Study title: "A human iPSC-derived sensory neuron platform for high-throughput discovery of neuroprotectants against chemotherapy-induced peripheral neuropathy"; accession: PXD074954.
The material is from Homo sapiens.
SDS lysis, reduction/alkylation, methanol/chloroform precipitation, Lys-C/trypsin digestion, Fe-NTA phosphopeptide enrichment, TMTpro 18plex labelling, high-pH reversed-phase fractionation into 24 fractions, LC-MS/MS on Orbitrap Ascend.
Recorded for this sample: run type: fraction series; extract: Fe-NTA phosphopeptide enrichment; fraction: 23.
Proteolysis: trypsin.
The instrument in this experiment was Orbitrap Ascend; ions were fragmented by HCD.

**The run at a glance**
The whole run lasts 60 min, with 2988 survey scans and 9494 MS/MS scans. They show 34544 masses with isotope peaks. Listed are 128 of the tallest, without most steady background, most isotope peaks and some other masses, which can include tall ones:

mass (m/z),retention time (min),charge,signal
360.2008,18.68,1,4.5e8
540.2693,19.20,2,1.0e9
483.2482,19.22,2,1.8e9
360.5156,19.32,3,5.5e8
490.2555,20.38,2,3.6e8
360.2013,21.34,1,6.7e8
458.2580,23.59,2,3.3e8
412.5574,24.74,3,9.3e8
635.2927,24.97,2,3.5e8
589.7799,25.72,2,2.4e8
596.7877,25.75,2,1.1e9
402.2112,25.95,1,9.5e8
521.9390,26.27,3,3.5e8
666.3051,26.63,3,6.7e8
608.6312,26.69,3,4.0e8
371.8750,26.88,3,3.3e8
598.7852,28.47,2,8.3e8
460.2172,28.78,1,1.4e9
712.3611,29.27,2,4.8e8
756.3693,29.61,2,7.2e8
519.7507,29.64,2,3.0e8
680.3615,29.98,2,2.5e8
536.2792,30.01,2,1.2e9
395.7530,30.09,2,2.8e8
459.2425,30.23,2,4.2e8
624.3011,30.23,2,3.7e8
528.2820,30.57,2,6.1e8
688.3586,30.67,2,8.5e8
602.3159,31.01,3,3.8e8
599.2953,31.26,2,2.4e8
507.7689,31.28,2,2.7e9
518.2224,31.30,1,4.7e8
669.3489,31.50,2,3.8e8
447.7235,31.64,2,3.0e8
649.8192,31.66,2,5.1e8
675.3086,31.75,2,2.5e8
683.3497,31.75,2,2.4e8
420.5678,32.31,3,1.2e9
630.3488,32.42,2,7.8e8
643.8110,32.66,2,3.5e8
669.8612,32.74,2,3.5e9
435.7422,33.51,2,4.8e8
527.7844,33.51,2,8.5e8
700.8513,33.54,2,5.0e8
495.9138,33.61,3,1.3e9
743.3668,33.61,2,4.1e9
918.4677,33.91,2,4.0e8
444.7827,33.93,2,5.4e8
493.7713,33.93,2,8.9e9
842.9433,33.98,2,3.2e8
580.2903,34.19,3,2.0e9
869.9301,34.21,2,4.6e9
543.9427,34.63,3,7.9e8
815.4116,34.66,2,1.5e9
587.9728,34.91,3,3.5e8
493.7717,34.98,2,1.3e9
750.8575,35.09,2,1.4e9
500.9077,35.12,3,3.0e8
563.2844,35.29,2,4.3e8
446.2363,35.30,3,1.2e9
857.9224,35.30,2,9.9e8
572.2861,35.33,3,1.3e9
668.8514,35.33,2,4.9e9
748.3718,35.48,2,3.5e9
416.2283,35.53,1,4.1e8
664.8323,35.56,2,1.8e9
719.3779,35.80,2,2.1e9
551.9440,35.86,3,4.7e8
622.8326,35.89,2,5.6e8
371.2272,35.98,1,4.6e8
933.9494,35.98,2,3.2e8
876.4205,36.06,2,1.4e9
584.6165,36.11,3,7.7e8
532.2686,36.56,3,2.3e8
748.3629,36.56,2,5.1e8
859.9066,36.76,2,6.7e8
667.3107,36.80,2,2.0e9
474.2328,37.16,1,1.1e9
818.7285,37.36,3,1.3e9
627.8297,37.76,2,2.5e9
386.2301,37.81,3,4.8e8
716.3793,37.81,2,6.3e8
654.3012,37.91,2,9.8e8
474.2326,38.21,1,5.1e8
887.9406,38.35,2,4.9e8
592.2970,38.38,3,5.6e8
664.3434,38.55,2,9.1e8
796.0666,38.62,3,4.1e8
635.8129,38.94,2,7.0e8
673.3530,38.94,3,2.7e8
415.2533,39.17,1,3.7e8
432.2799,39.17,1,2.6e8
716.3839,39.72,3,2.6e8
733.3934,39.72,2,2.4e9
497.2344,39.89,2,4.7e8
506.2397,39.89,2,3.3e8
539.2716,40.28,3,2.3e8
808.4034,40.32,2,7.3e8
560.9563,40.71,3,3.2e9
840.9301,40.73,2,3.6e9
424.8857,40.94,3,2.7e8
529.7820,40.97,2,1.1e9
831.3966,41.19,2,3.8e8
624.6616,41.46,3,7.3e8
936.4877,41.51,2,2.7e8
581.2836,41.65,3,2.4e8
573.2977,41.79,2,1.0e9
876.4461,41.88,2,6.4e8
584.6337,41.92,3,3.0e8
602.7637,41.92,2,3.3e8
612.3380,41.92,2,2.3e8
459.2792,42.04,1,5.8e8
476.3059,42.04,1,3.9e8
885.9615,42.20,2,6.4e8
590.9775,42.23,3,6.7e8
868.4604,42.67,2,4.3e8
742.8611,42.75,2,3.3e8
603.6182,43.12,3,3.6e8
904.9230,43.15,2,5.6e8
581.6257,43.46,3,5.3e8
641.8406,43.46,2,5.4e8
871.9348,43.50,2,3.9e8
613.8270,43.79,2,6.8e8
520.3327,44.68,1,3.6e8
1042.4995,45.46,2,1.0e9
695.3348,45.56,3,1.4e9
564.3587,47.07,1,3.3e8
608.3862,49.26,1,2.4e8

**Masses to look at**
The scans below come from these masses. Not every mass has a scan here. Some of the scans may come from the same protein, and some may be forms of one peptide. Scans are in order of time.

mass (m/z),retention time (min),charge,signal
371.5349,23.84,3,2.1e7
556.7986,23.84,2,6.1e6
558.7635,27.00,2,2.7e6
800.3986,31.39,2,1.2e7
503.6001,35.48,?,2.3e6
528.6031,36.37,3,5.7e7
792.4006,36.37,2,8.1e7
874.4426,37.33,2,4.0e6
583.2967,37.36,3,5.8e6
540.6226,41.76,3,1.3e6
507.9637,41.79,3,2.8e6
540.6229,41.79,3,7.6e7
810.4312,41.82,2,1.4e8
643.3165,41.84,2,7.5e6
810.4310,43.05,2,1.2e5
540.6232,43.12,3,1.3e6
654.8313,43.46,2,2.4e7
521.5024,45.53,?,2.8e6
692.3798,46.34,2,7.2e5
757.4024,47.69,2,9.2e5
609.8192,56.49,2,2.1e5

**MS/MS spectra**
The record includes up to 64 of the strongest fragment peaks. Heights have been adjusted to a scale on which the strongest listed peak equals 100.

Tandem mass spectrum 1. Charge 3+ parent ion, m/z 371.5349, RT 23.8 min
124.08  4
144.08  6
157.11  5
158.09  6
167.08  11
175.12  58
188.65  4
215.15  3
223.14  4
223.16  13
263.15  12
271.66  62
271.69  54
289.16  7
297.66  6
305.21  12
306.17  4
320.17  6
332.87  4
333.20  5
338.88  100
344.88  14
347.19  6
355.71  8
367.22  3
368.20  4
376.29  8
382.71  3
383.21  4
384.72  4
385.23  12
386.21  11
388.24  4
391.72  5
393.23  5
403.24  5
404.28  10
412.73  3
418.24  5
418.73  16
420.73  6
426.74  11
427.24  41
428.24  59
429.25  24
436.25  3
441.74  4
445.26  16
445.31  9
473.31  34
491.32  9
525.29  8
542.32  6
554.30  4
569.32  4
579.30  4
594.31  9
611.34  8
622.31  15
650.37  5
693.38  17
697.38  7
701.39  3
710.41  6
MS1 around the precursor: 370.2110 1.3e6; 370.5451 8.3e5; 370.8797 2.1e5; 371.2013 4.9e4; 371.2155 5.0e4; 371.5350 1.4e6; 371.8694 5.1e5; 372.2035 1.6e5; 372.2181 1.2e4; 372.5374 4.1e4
Sequence: (+304.21)-VS(+79.97)PGGRR, 99%
Peak identities:
mz,ion
338.88,prec-H3PO4³⁺
271.66,y5²⁺
428.24,y4-NH3
175.12,y1
473.31,b2-H3PO4
445.26,y4
263.15,y5-NH3²⁺
305.21,intact tag
404.28,b1
525.29,y5-NH3
611.34,y6-H3PO4
376.29,a1
158.09,y1-NH3
542.32,y5
157.11,y1-H2O
306.17,y6-H3PO4²⁺
368.20,internal PGGR
223.14,y4²⁺
388.24,y3

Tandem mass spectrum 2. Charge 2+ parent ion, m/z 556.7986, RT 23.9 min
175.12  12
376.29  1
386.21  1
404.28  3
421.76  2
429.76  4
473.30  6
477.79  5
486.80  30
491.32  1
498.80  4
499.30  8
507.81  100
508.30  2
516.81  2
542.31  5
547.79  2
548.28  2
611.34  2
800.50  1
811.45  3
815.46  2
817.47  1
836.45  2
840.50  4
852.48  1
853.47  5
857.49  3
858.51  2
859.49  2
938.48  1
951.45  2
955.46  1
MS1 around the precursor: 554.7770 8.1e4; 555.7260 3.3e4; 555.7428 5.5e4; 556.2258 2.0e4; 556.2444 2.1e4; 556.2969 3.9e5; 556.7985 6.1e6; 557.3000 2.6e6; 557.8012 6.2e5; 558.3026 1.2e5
Same neutral mass as scan 1, at another charge and at about the same time. The peaks in common include scan 1's b1, y1 and y5.
Sequence: (+304.21)-VS(+79.97)PGGRR, 95%
Peak identities:
mz,ion
507.81,prec-H3PO4²⁺
175.12,y1
473.30,b2-H3PO4
542.31,y5
840.50,b6-H3PO4
404.28,b1
548.28,prec-NH3²⁺
547.79,prec-H2O²⁺
611.34,y6-H3PO4
376.29,a1
938.48,b6

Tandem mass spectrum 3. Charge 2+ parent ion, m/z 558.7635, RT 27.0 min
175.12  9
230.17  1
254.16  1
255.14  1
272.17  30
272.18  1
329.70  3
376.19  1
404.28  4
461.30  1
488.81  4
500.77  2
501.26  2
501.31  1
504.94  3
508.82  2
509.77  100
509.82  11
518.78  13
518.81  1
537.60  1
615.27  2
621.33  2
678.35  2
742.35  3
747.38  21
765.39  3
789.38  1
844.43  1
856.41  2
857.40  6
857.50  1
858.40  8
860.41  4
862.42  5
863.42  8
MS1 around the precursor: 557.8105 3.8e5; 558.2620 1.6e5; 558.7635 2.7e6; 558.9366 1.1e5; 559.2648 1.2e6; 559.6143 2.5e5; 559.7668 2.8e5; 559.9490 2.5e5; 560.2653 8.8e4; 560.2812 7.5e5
Sequence: (+304.21)-VGC(+57.02)GS(+79.97)PR, 99%
Peak identities:
mz,ion
509.77,prec-H3PO4²⁺
272.17,y2
747.38,b5-H3PO4
175.12,y1
404.28,b1
678.35,b4
615.27,y6-H3PO4
621.33,b3
844.43,b6-H3PO4
255.14,y2-NH3
254.16,y2-H2O
461.30,b2

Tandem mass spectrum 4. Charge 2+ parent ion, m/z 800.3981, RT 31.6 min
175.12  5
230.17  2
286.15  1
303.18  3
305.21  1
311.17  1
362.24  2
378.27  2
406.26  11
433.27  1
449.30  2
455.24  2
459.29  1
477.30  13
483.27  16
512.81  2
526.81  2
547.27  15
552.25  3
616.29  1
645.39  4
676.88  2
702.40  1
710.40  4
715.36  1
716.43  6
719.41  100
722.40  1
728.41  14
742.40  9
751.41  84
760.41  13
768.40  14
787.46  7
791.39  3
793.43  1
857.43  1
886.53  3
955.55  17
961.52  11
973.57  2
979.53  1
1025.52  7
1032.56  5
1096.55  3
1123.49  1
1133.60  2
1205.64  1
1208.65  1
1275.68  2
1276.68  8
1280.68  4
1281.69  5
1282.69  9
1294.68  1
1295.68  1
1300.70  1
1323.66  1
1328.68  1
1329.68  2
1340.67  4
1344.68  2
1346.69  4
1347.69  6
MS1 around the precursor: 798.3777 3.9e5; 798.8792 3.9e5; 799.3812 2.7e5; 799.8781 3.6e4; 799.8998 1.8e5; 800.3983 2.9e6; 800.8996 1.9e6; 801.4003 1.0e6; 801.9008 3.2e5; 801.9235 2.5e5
Sequence: (+304.21)-TAPAAAVS(+79.97)PM(+15.99)QR, 99%
Peak identities:
mz,ion
751.41,prec-H3PO4²⁺
955.55,b8-H3PO4
483.27,y4-CH4SO
547.27,y4
768.40,prec-CH4SO²⁺
477.30,b2
406.26,b1
787.46,b6
1025.52,y10-H3PO4
716.43,b5
175.12,y1
645.39,b4
886.53,b7
303.18,y2
1096.55,y11-H3PO4
791.39,prec-H2O²⁺
378.27,a1
449.30,a2
305.21,intact tag
616.29,y5-H3PO4
857.43,y8-H3PO4
1123.49,y10
459.29,b2-H2O
715.36,y6-H3PO4
311.17,internal APAA
286.15,y2-NH3

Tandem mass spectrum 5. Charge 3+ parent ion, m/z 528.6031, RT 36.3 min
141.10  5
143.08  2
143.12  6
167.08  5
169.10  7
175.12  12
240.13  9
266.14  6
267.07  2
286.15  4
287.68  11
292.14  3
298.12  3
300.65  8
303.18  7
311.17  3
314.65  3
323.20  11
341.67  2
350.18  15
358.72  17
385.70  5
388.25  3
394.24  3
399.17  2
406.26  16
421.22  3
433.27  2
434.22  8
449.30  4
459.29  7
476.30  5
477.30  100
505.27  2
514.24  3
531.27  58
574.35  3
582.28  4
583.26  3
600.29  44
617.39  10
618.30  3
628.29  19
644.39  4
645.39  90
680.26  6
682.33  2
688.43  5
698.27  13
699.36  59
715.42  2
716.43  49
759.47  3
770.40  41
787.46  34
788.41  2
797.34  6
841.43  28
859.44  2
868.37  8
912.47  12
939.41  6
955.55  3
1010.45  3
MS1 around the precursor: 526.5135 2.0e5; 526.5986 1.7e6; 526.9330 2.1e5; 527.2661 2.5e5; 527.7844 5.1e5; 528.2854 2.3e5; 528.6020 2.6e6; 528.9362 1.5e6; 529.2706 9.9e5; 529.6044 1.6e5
Against scan 4, this peptide measures about 15.99 Da lighter. Shared peaks include that scan's b1, b2, b4, b5, b6, y1 and y2. Shifted by that mass: that scan's y4 to 531.27.
Sequence: (+304.21)-TAPAAAVS(+79.97)PMQR, 99%
Peak identities:
mz,ion
477.30,b2
645.39,b4
699.36,y6-H3PO4
531.27,y4
716.43,b5
600.29,y5-H3PO4
770.40,y7-H3PO4
787.46,b6
841.43,y8-H3PO4
406.26,b1
350.18,y6-H3PO4²⁺
698.27,y5
175.12,y1
912.47,y9-H3PO4
617.39,a4
240.13,internal APA
300.65,y5-H3PO4²⁺
434.22,y3
868.37,y7
303.18,y2
169.10,internal AP
459.29,b2-H2O
680.26,y5-H2O
797.34,y6
266.14,y4²⁺
939.41,y8
141.10,internal AP-CO
688.43,a5
385.70,y7-H3PO4²⁺
449.30,a2
286.15,y2-NH3
514.24,y4-NH3
759.47,a6
574.35,b3
421.22,y8-H3PO4²⁺
1010.45,y9
955.55,b8-H3PO4
311.17,internal APAA
267.07,internal VS(+79.97)
399.17,y6²⁺
505.27,y10-H3PO4²⁺
143.08,internal AA

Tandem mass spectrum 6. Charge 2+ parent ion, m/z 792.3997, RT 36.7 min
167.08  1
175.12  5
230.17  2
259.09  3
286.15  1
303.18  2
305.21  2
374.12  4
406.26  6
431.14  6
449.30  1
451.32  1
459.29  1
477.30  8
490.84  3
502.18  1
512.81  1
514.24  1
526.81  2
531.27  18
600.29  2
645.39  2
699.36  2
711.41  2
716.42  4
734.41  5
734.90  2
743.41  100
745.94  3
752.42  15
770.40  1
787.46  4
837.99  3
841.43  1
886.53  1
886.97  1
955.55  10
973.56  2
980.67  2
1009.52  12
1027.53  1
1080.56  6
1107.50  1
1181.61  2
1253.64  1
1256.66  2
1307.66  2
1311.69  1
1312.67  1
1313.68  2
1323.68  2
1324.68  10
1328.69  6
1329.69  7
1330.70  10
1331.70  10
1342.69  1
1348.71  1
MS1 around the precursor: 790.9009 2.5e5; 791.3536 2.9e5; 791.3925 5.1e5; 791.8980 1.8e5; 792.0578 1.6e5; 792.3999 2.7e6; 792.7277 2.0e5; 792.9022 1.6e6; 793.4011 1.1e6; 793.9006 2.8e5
Same neutral mass as scan 5, in a different charge state and at about the same time. The peaks in common include scan 5's b1, b2, b4, b5, b6, y1, y2 and y4.
Sequence: (+304.21)-TAPAAAVS(+79.97)PMQR, 99%
Peak identities:
mz,ion
743.41,prec-H3PO4²⁺
531.27,y4
1009.52,y10-H3PO4
955.55,b8-H3PO4
477.30,b2
1080.56,y11-H3PO4
406.26,b1
175.12,y1
787.46,b6
716.42,b5
645.39,b4
305.21,intact tag
600.29,y5-H3PO4
699.36,y6-H3PO4
303.18,y2
886.53,b7
514.24,y4-NH3
770.40,y7-H3PO4
449.30,a2
841.43,y8-H3PO4
1107.50,y10
459.29,b2-H2O
286.15,y2-NH3

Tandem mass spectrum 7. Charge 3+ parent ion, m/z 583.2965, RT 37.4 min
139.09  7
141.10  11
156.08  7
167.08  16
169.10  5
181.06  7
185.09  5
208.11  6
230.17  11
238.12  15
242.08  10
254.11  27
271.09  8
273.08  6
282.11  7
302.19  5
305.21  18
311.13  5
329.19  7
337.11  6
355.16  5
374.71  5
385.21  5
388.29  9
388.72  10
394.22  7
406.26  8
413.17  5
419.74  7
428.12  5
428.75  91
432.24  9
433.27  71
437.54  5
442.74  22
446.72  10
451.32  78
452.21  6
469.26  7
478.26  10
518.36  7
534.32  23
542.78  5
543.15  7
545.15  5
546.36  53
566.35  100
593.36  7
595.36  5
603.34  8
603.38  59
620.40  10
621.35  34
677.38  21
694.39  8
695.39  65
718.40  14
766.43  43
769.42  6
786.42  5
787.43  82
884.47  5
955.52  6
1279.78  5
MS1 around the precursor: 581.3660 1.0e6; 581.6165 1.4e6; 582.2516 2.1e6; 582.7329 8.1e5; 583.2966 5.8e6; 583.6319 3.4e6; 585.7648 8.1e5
Sequence: (+304.21)-QLGDS(+79.97)PAEDK(+304.21), 99%
Peak identities:
mz,ion
566.35,y2
787.43,b5-H3PO4
451.32,y1
433.27,b1
695.39,y3
603.38,b3
546.36,b2
766.43,y4
677.38,y3-H2O
305.21,intact tag
718.40,b4
141.10,internal PA-CO
432.24,y5²⁺
518.36,a2
955.52,b7-H3PO4
169.10,internal PA
884.47,b6-H3PO4
413.17,internal PAED
374.71,y4-H2O²⁺

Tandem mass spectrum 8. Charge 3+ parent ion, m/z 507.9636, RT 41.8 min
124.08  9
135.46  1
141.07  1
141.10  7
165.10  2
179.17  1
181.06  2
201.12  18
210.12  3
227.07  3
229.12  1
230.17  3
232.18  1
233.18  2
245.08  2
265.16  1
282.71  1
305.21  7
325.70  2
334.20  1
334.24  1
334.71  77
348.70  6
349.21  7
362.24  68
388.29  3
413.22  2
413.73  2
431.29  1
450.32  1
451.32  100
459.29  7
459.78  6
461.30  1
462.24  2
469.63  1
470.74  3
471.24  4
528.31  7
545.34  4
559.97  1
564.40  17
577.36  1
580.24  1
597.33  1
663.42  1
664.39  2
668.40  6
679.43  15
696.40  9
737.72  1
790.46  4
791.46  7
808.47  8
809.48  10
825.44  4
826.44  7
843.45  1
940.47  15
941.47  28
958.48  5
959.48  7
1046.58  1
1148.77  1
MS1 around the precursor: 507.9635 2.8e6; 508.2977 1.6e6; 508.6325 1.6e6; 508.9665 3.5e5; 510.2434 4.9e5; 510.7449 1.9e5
Sequence: (+304.21)-GPS(-18.01)SVEDIK(+304.21), 65% or (+304.21)-GPSS(-18.01)VEDIK(+304.21), 20%
The site of the modification is ambiguous.
Peak identities, assuming the first:
mz,ion
451.32,y1
362.24,b1
201.12,internal VE-CO
564.40,y2
679.43,y3
940.47,b7-H2O
696.40,b5-H2O
808.47,y4
528.31,b3
305.21,intact tag
459.29,b2
958.48,b7
790.46,y4-H2O
825.44,b6-H2O
227.07,internal ED-H2O
245.08,internal ED
431.29,a2
597.33,b4-H2O
282.71,y2²⁺
843.45,b6
229.12,internal VE
1046.58,y7-NH3
334.24,a1

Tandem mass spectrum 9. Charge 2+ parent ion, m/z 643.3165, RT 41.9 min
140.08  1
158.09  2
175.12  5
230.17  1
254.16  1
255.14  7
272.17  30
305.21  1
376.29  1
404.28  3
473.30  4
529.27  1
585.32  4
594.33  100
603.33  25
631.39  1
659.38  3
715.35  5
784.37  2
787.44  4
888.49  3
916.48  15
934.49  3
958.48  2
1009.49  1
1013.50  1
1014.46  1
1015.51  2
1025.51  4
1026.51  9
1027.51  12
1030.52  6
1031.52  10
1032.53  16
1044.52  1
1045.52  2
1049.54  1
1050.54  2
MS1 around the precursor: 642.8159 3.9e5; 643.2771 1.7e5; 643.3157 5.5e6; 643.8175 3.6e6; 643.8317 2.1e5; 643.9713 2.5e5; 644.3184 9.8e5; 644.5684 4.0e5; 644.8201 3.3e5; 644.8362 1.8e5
Sequence: (+304.21)-VS(+79.97)WQEPR, 99%
Peak identities:
mz,ion
594.33,prec-H3PO4²⁺
272.17,y2
916.48,b5-H3PO4
255.14,y2-NH3
175.12,y1
715.35,y5
787.44,b4-H3PO4
473.30,b2-H3PO4
404.28,b1
659.38,b3-H3PO4
784.37,y6-H3PO4
158.09,y1-NH3
376.29,a1
1014.46,b5
254.16,y2-H2O
305.21,intact tag
529.27,y4

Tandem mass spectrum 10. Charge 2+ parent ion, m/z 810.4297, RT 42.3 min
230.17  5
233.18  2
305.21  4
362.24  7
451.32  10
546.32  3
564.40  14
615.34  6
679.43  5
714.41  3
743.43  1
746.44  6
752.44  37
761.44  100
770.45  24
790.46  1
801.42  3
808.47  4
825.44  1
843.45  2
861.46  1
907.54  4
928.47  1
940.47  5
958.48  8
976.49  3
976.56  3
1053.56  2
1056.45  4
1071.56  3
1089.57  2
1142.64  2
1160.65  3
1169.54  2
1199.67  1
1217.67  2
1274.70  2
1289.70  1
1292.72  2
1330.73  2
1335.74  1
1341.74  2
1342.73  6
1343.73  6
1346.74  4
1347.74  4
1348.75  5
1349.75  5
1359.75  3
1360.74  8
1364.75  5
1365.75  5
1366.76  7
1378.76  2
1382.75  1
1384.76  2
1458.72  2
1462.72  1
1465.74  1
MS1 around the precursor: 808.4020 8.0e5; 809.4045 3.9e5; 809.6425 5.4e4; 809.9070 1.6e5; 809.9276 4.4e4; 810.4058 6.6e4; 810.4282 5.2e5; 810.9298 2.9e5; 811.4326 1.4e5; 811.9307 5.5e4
Sequence: (+304.21)-GPSS(+79.97)VEDIK(+304.21), 98%
Peak identities:
mz,ion
761.44,prec-H3PO4²⁺
564.40,y2
451.32,y1
958.48,b7-H3PO4
362.24,b1
615.34,b4-H3PO4
679.43,y3
907.54,y5
808.47,y4
1056.45,b7
305.21,intact tag
1160.65,y8-H3PO4
714.41,b5-H3PO4
1071.56,b8-H3PO4
546.32,b3
801.42,prec-H2O²⁺
976.56,y6-H3PO4
1169.54,b8
843.45,b6-H3PO4
790.46,y4-H2O

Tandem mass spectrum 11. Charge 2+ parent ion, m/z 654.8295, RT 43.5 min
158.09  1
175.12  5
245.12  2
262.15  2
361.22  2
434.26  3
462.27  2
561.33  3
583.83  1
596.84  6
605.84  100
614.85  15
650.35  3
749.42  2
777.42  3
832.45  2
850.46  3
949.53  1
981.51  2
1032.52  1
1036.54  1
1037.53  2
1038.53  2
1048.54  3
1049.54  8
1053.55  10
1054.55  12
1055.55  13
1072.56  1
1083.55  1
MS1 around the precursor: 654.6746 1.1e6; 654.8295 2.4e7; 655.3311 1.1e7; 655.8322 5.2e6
Sequence: (+304.21)-EFS(+79.97)VTVSR, 98%
Peak identities:
mz,ion
605.84,prec-H3PO4²⁺
175.12,y1
777.42,y7-H3PO4
650.35,b3-H3PO4
561.33,y5
850.46,b5-H3PO4
434.26,b1
245.12,y2-NH3
262.15,y2
749.42,b4-H3PO4
462.27,y4
361.22,y3
158.09,y1-NH3
949.53,b6-H3PO4

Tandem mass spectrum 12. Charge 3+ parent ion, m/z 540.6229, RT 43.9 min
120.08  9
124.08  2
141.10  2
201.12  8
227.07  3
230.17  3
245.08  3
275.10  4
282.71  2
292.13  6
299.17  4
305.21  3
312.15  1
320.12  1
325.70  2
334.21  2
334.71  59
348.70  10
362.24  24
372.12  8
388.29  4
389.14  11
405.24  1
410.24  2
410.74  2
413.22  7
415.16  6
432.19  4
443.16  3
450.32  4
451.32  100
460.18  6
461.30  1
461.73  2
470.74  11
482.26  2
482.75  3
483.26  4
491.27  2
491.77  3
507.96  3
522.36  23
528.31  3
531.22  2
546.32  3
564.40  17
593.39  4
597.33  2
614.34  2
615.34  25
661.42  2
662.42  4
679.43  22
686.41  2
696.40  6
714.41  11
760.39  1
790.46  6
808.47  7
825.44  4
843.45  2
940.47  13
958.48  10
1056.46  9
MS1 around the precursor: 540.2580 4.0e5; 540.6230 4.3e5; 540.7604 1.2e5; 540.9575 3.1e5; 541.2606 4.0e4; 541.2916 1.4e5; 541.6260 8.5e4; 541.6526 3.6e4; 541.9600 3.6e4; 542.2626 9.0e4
Same neutral mass as scan 10, at another charge, but 2 min later. Shared peaks include scan 10's b1, b3, b7, y1, y2, y3 and y4.
Sequence: (+304.21)-GPSS(+79.97)VEDIK(+304.21), 95% or (+304.21)-GPS(+79.97)SVEDIK(+304.21), 5%
The site of the modification is ambiguous.
Peak identities, assuming the first:
mz,ion
451.32,y1
615.34,b4-H3PO4
362.24,b1
679.43,y3
564.40,y2
714.41,b5-H3PO4
958.48,b7-H3PO4
1056.46,b7
808.47,y4
790.46,y4-H2O
546.32,b3
305.21,intact tag
528.31,b3-H2O
245.08,internal ED
227.07,internal ED-H2O
507.96,prec-H3PO4³⁺
282.71,y2²⁺
843.45,b6-H3PO4
661.42,y3-H2O

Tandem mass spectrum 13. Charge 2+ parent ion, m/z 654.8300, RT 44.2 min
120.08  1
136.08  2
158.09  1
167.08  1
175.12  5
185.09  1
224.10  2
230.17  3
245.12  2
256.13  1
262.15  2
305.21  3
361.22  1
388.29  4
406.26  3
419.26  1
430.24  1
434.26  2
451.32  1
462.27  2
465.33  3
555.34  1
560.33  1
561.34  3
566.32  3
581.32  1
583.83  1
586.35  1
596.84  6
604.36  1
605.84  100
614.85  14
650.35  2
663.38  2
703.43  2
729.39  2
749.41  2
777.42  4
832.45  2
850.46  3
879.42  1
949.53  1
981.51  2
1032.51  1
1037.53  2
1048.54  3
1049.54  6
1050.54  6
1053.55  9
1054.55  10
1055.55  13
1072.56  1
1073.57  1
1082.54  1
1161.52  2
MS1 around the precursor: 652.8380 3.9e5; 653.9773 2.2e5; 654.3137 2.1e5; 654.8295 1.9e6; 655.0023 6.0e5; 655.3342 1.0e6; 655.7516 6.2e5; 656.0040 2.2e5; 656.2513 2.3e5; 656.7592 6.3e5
Same precursor as scan 11. The peaks in common include that scan's b1, y1, y2, y3, y4 and y5.
Sequence: (+304.21)-EFS(+79.97)VTVSR, 99%
Peak identities:
mz,ion
605.84,prec-H3PO4²⁺
175.12,y1
777.42,y7-H3PO4
406.26,a1
305.21,intact tag
850.46,b5-H3PO4
561.34,y5
650.35,b3-H3PO4
262.15,y2
245.12,y2-NH3
434.26,b1
749.41,b4-H3PO4
462.27,y4
361.22,y3
158.09,y1-NH3
949.53,b6-H3PO4
581.32,b2
120.08,immonium F

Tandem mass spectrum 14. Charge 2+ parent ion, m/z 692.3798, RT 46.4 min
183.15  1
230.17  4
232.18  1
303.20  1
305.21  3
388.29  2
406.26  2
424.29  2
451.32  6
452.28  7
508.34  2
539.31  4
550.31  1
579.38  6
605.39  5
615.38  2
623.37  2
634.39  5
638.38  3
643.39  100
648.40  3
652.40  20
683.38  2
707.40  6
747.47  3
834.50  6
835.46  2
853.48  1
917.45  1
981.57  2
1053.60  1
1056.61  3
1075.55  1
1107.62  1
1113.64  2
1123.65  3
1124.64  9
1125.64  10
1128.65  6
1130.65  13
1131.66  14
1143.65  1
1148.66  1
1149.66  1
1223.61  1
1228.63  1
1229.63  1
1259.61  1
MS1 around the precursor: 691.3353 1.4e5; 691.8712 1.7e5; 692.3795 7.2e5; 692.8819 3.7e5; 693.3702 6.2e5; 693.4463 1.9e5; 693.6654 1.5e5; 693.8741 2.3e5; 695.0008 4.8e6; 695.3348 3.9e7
Sequence: (+304.21)-FSVS(+79.97)GAK(+304.21), 98%
Peak identities:
mz,ion
643.39,prec-H3PO4²⁺
452.28,b1
707.40,b4-H3PO4
451.32,y1
834.50,y6-H3PO4
579.38,y3
539.31,b2
648.40,y4-H3PO4
305.21,intact tag
747.47,y5-H3PO4
638.38,b3
424.29,a1
835.46,b6-H3PO4
683.38,prec-H2O²⁺

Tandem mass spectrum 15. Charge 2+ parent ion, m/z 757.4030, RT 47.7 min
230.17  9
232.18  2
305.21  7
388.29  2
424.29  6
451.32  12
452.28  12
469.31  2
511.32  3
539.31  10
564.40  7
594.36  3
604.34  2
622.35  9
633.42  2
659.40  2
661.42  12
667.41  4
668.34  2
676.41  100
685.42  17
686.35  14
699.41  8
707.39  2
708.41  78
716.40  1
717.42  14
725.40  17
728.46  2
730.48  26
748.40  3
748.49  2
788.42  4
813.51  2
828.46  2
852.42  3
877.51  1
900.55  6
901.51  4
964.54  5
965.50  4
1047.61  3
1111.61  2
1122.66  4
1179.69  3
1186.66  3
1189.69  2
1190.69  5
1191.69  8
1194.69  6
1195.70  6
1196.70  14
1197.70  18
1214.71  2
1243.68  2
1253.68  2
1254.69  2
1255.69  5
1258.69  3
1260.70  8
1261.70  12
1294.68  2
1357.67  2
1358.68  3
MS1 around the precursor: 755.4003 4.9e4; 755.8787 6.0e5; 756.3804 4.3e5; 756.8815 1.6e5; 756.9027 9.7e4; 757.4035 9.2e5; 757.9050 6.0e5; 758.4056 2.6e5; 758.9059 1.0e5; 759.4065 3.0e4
Sequence: (+304.21)-FSM(+15.99)PS(+79.97)LK(+304.21), 99%
Peak identities:
mz,ion
708.41,prec-H3PO4²⁺
730.48,y4-H3PO4
725.40,prec-CH4SO²⁺
686.35,b3
452.28,b1
451.32,y1
539.31,b2
622.35,b3-CH4SO
305.21,intact tag
564.40,y2
424.29,a1
964.54,y6-H3PO4
965.50,b6-H3PO4
852.42,b5-H3PO4
511.32,a2
748.40,prec-H2O²⁺
828.46,y4
633.42,y3-H3PO4
668.34,b3-H2O
877.51,y5-H3PO4

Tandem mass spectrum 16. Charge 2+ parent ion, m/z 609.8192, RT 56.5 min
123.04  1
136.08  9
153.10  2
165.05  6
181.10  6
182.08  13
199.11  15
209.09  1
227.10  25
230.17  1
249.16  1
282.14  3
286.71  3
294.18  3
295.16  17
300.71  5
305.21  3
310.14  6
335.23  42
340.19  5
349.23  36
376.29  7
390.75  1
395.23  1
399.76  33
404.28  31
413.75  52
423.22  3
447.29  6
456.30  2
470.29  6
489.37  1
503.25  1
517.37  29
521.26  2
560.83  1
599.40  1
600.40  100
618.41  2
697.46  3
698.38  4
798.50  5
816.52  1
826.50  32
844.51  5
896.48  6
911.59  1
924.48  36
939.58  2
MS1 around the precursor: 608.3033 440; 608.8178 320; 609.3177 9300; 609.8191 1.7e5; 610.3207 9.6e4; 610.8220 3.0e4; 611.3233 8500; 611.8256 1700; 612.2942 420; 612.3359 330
Sequence: (+304.21)-VLT(+79.97)PELY, 99%
Peak identities:
mz,ion
600.40,b3-H3PO4
924.48,b5
826.50,b5-H3PO4
404.28,b1
517.37,b2
227.10,internal PE
295.16,y2
199.11,internal PE-CO
182.08,y1
136.08,immonium Y
376.29,a1
896.48,a5
340.19,internal PEL
698.38,b3
697.46,b4-H3PO4
305.21,intact tag
939.58,b6-H3PO4
521.26,y4
489.37,a2
209.09,internal PE-H2O
503.25,y4-H2O
560.83,prec-H3PO4²⁺

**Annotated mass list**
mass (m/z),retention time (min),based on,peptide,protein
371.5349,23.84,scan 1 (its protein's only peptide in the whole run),(+304.21)-VS(+79.97)PGGRR,EML1 (rests on one peptide)
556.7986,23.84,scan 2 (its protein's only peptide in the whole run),(+304.21)-VS(+79.97)PGGRR,EML1 (rests on one peptide)
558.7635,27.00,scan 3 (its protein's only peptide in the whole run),(+304.21)-VGC(+57.02)GS(+79.97)PR,MTHFD1L (rests on one peptide)
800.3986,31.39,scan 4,(+304.21)-TAPAAAVS(+79.97)PM(+15.99)QR,SPECC1
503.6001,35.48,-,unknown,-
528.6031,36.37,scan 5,(+304.21)-TAPAAAVS(+79.97)PMQR,SPECC1
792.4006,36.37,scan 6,(+304.21)-TAPAAAVS(+79.97)PMQR,SPECC1
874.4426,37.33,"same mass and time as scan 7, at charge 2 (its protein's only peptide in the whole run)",(+304.21)-QLGDS(+79.97)PAEDK(+304.21),ZNF703 (rests on one peptide)
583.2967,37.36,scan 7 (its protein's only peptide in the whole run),(+304.21)-QLGDS(+79.97)PAEDK(+304.21),ZNF703 (rests on one peptide)
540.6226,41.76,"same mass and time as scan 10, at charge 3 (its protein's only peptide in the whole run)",(+304.21)-GPSS(+79.97)VEDIK(+304.21),NPM1 (rests on one peptide)
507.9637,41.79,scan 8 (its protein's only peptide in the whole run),(+304.21)-GPS(-18.01)SVEDIK(+304.21) (site uncertain),NPM1 (rests on one peptide)
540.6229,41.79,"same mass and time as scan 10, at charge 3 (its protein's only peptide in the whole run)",(+304.21)-GPSS(+79.97)VEDIK(+304.21),NPM1 (rests on one peptide)
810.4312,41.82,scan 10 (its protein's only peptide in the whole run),(+304.21)-GPSS(+79.97)VEDIK(+304.21),NPM1 (rests on one peptide)
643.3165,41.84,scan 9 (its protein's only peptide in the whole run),(+304.21)-VS(+79.97)WQEPR,ITGB4 (rests on one peptide)
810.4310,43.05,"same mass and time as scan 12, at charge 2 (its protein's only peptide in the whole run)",(+304.21)-GPSS(+79.97)VEDIK(+304.21) (site uncertain),NPM1 (rests on one peptide)
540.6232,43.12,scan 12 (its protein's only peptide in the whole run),(+304.21)-GPSS(+79.97)VEDIK(+304.21) (site uncertain),NPM1 (rests on one peptide)
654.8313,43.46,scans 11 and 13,(+304.21)-EFS(+79.97)VTVSR,SPECC1
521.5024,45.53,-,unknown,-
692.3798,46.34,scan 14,(+304.21)-FSVS(+79.97)GAK(+304.21),AHNAK
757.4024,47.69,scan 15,(+304.21)-FSM(+15.99)PS(+79.97)LK(+304.21),AHNAK
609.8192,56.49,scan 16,(+304.21)-VLT(+79.97)PELY,CKB

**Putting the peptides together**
- Scans 4, 5, 6, 11 and 13: 2 peptides of Cytospin-B (SPECC1, Q5M775). These scans cover residues 110-117 and 856-867 of its 1068 residues.
- Scans 14 and 15: 2 peptides of Neuroblast differentiation-associated protein AHNAK (AHNAK, Q09666). These scans cover residues 439-445 and 1006-1012 of its 5890 residues.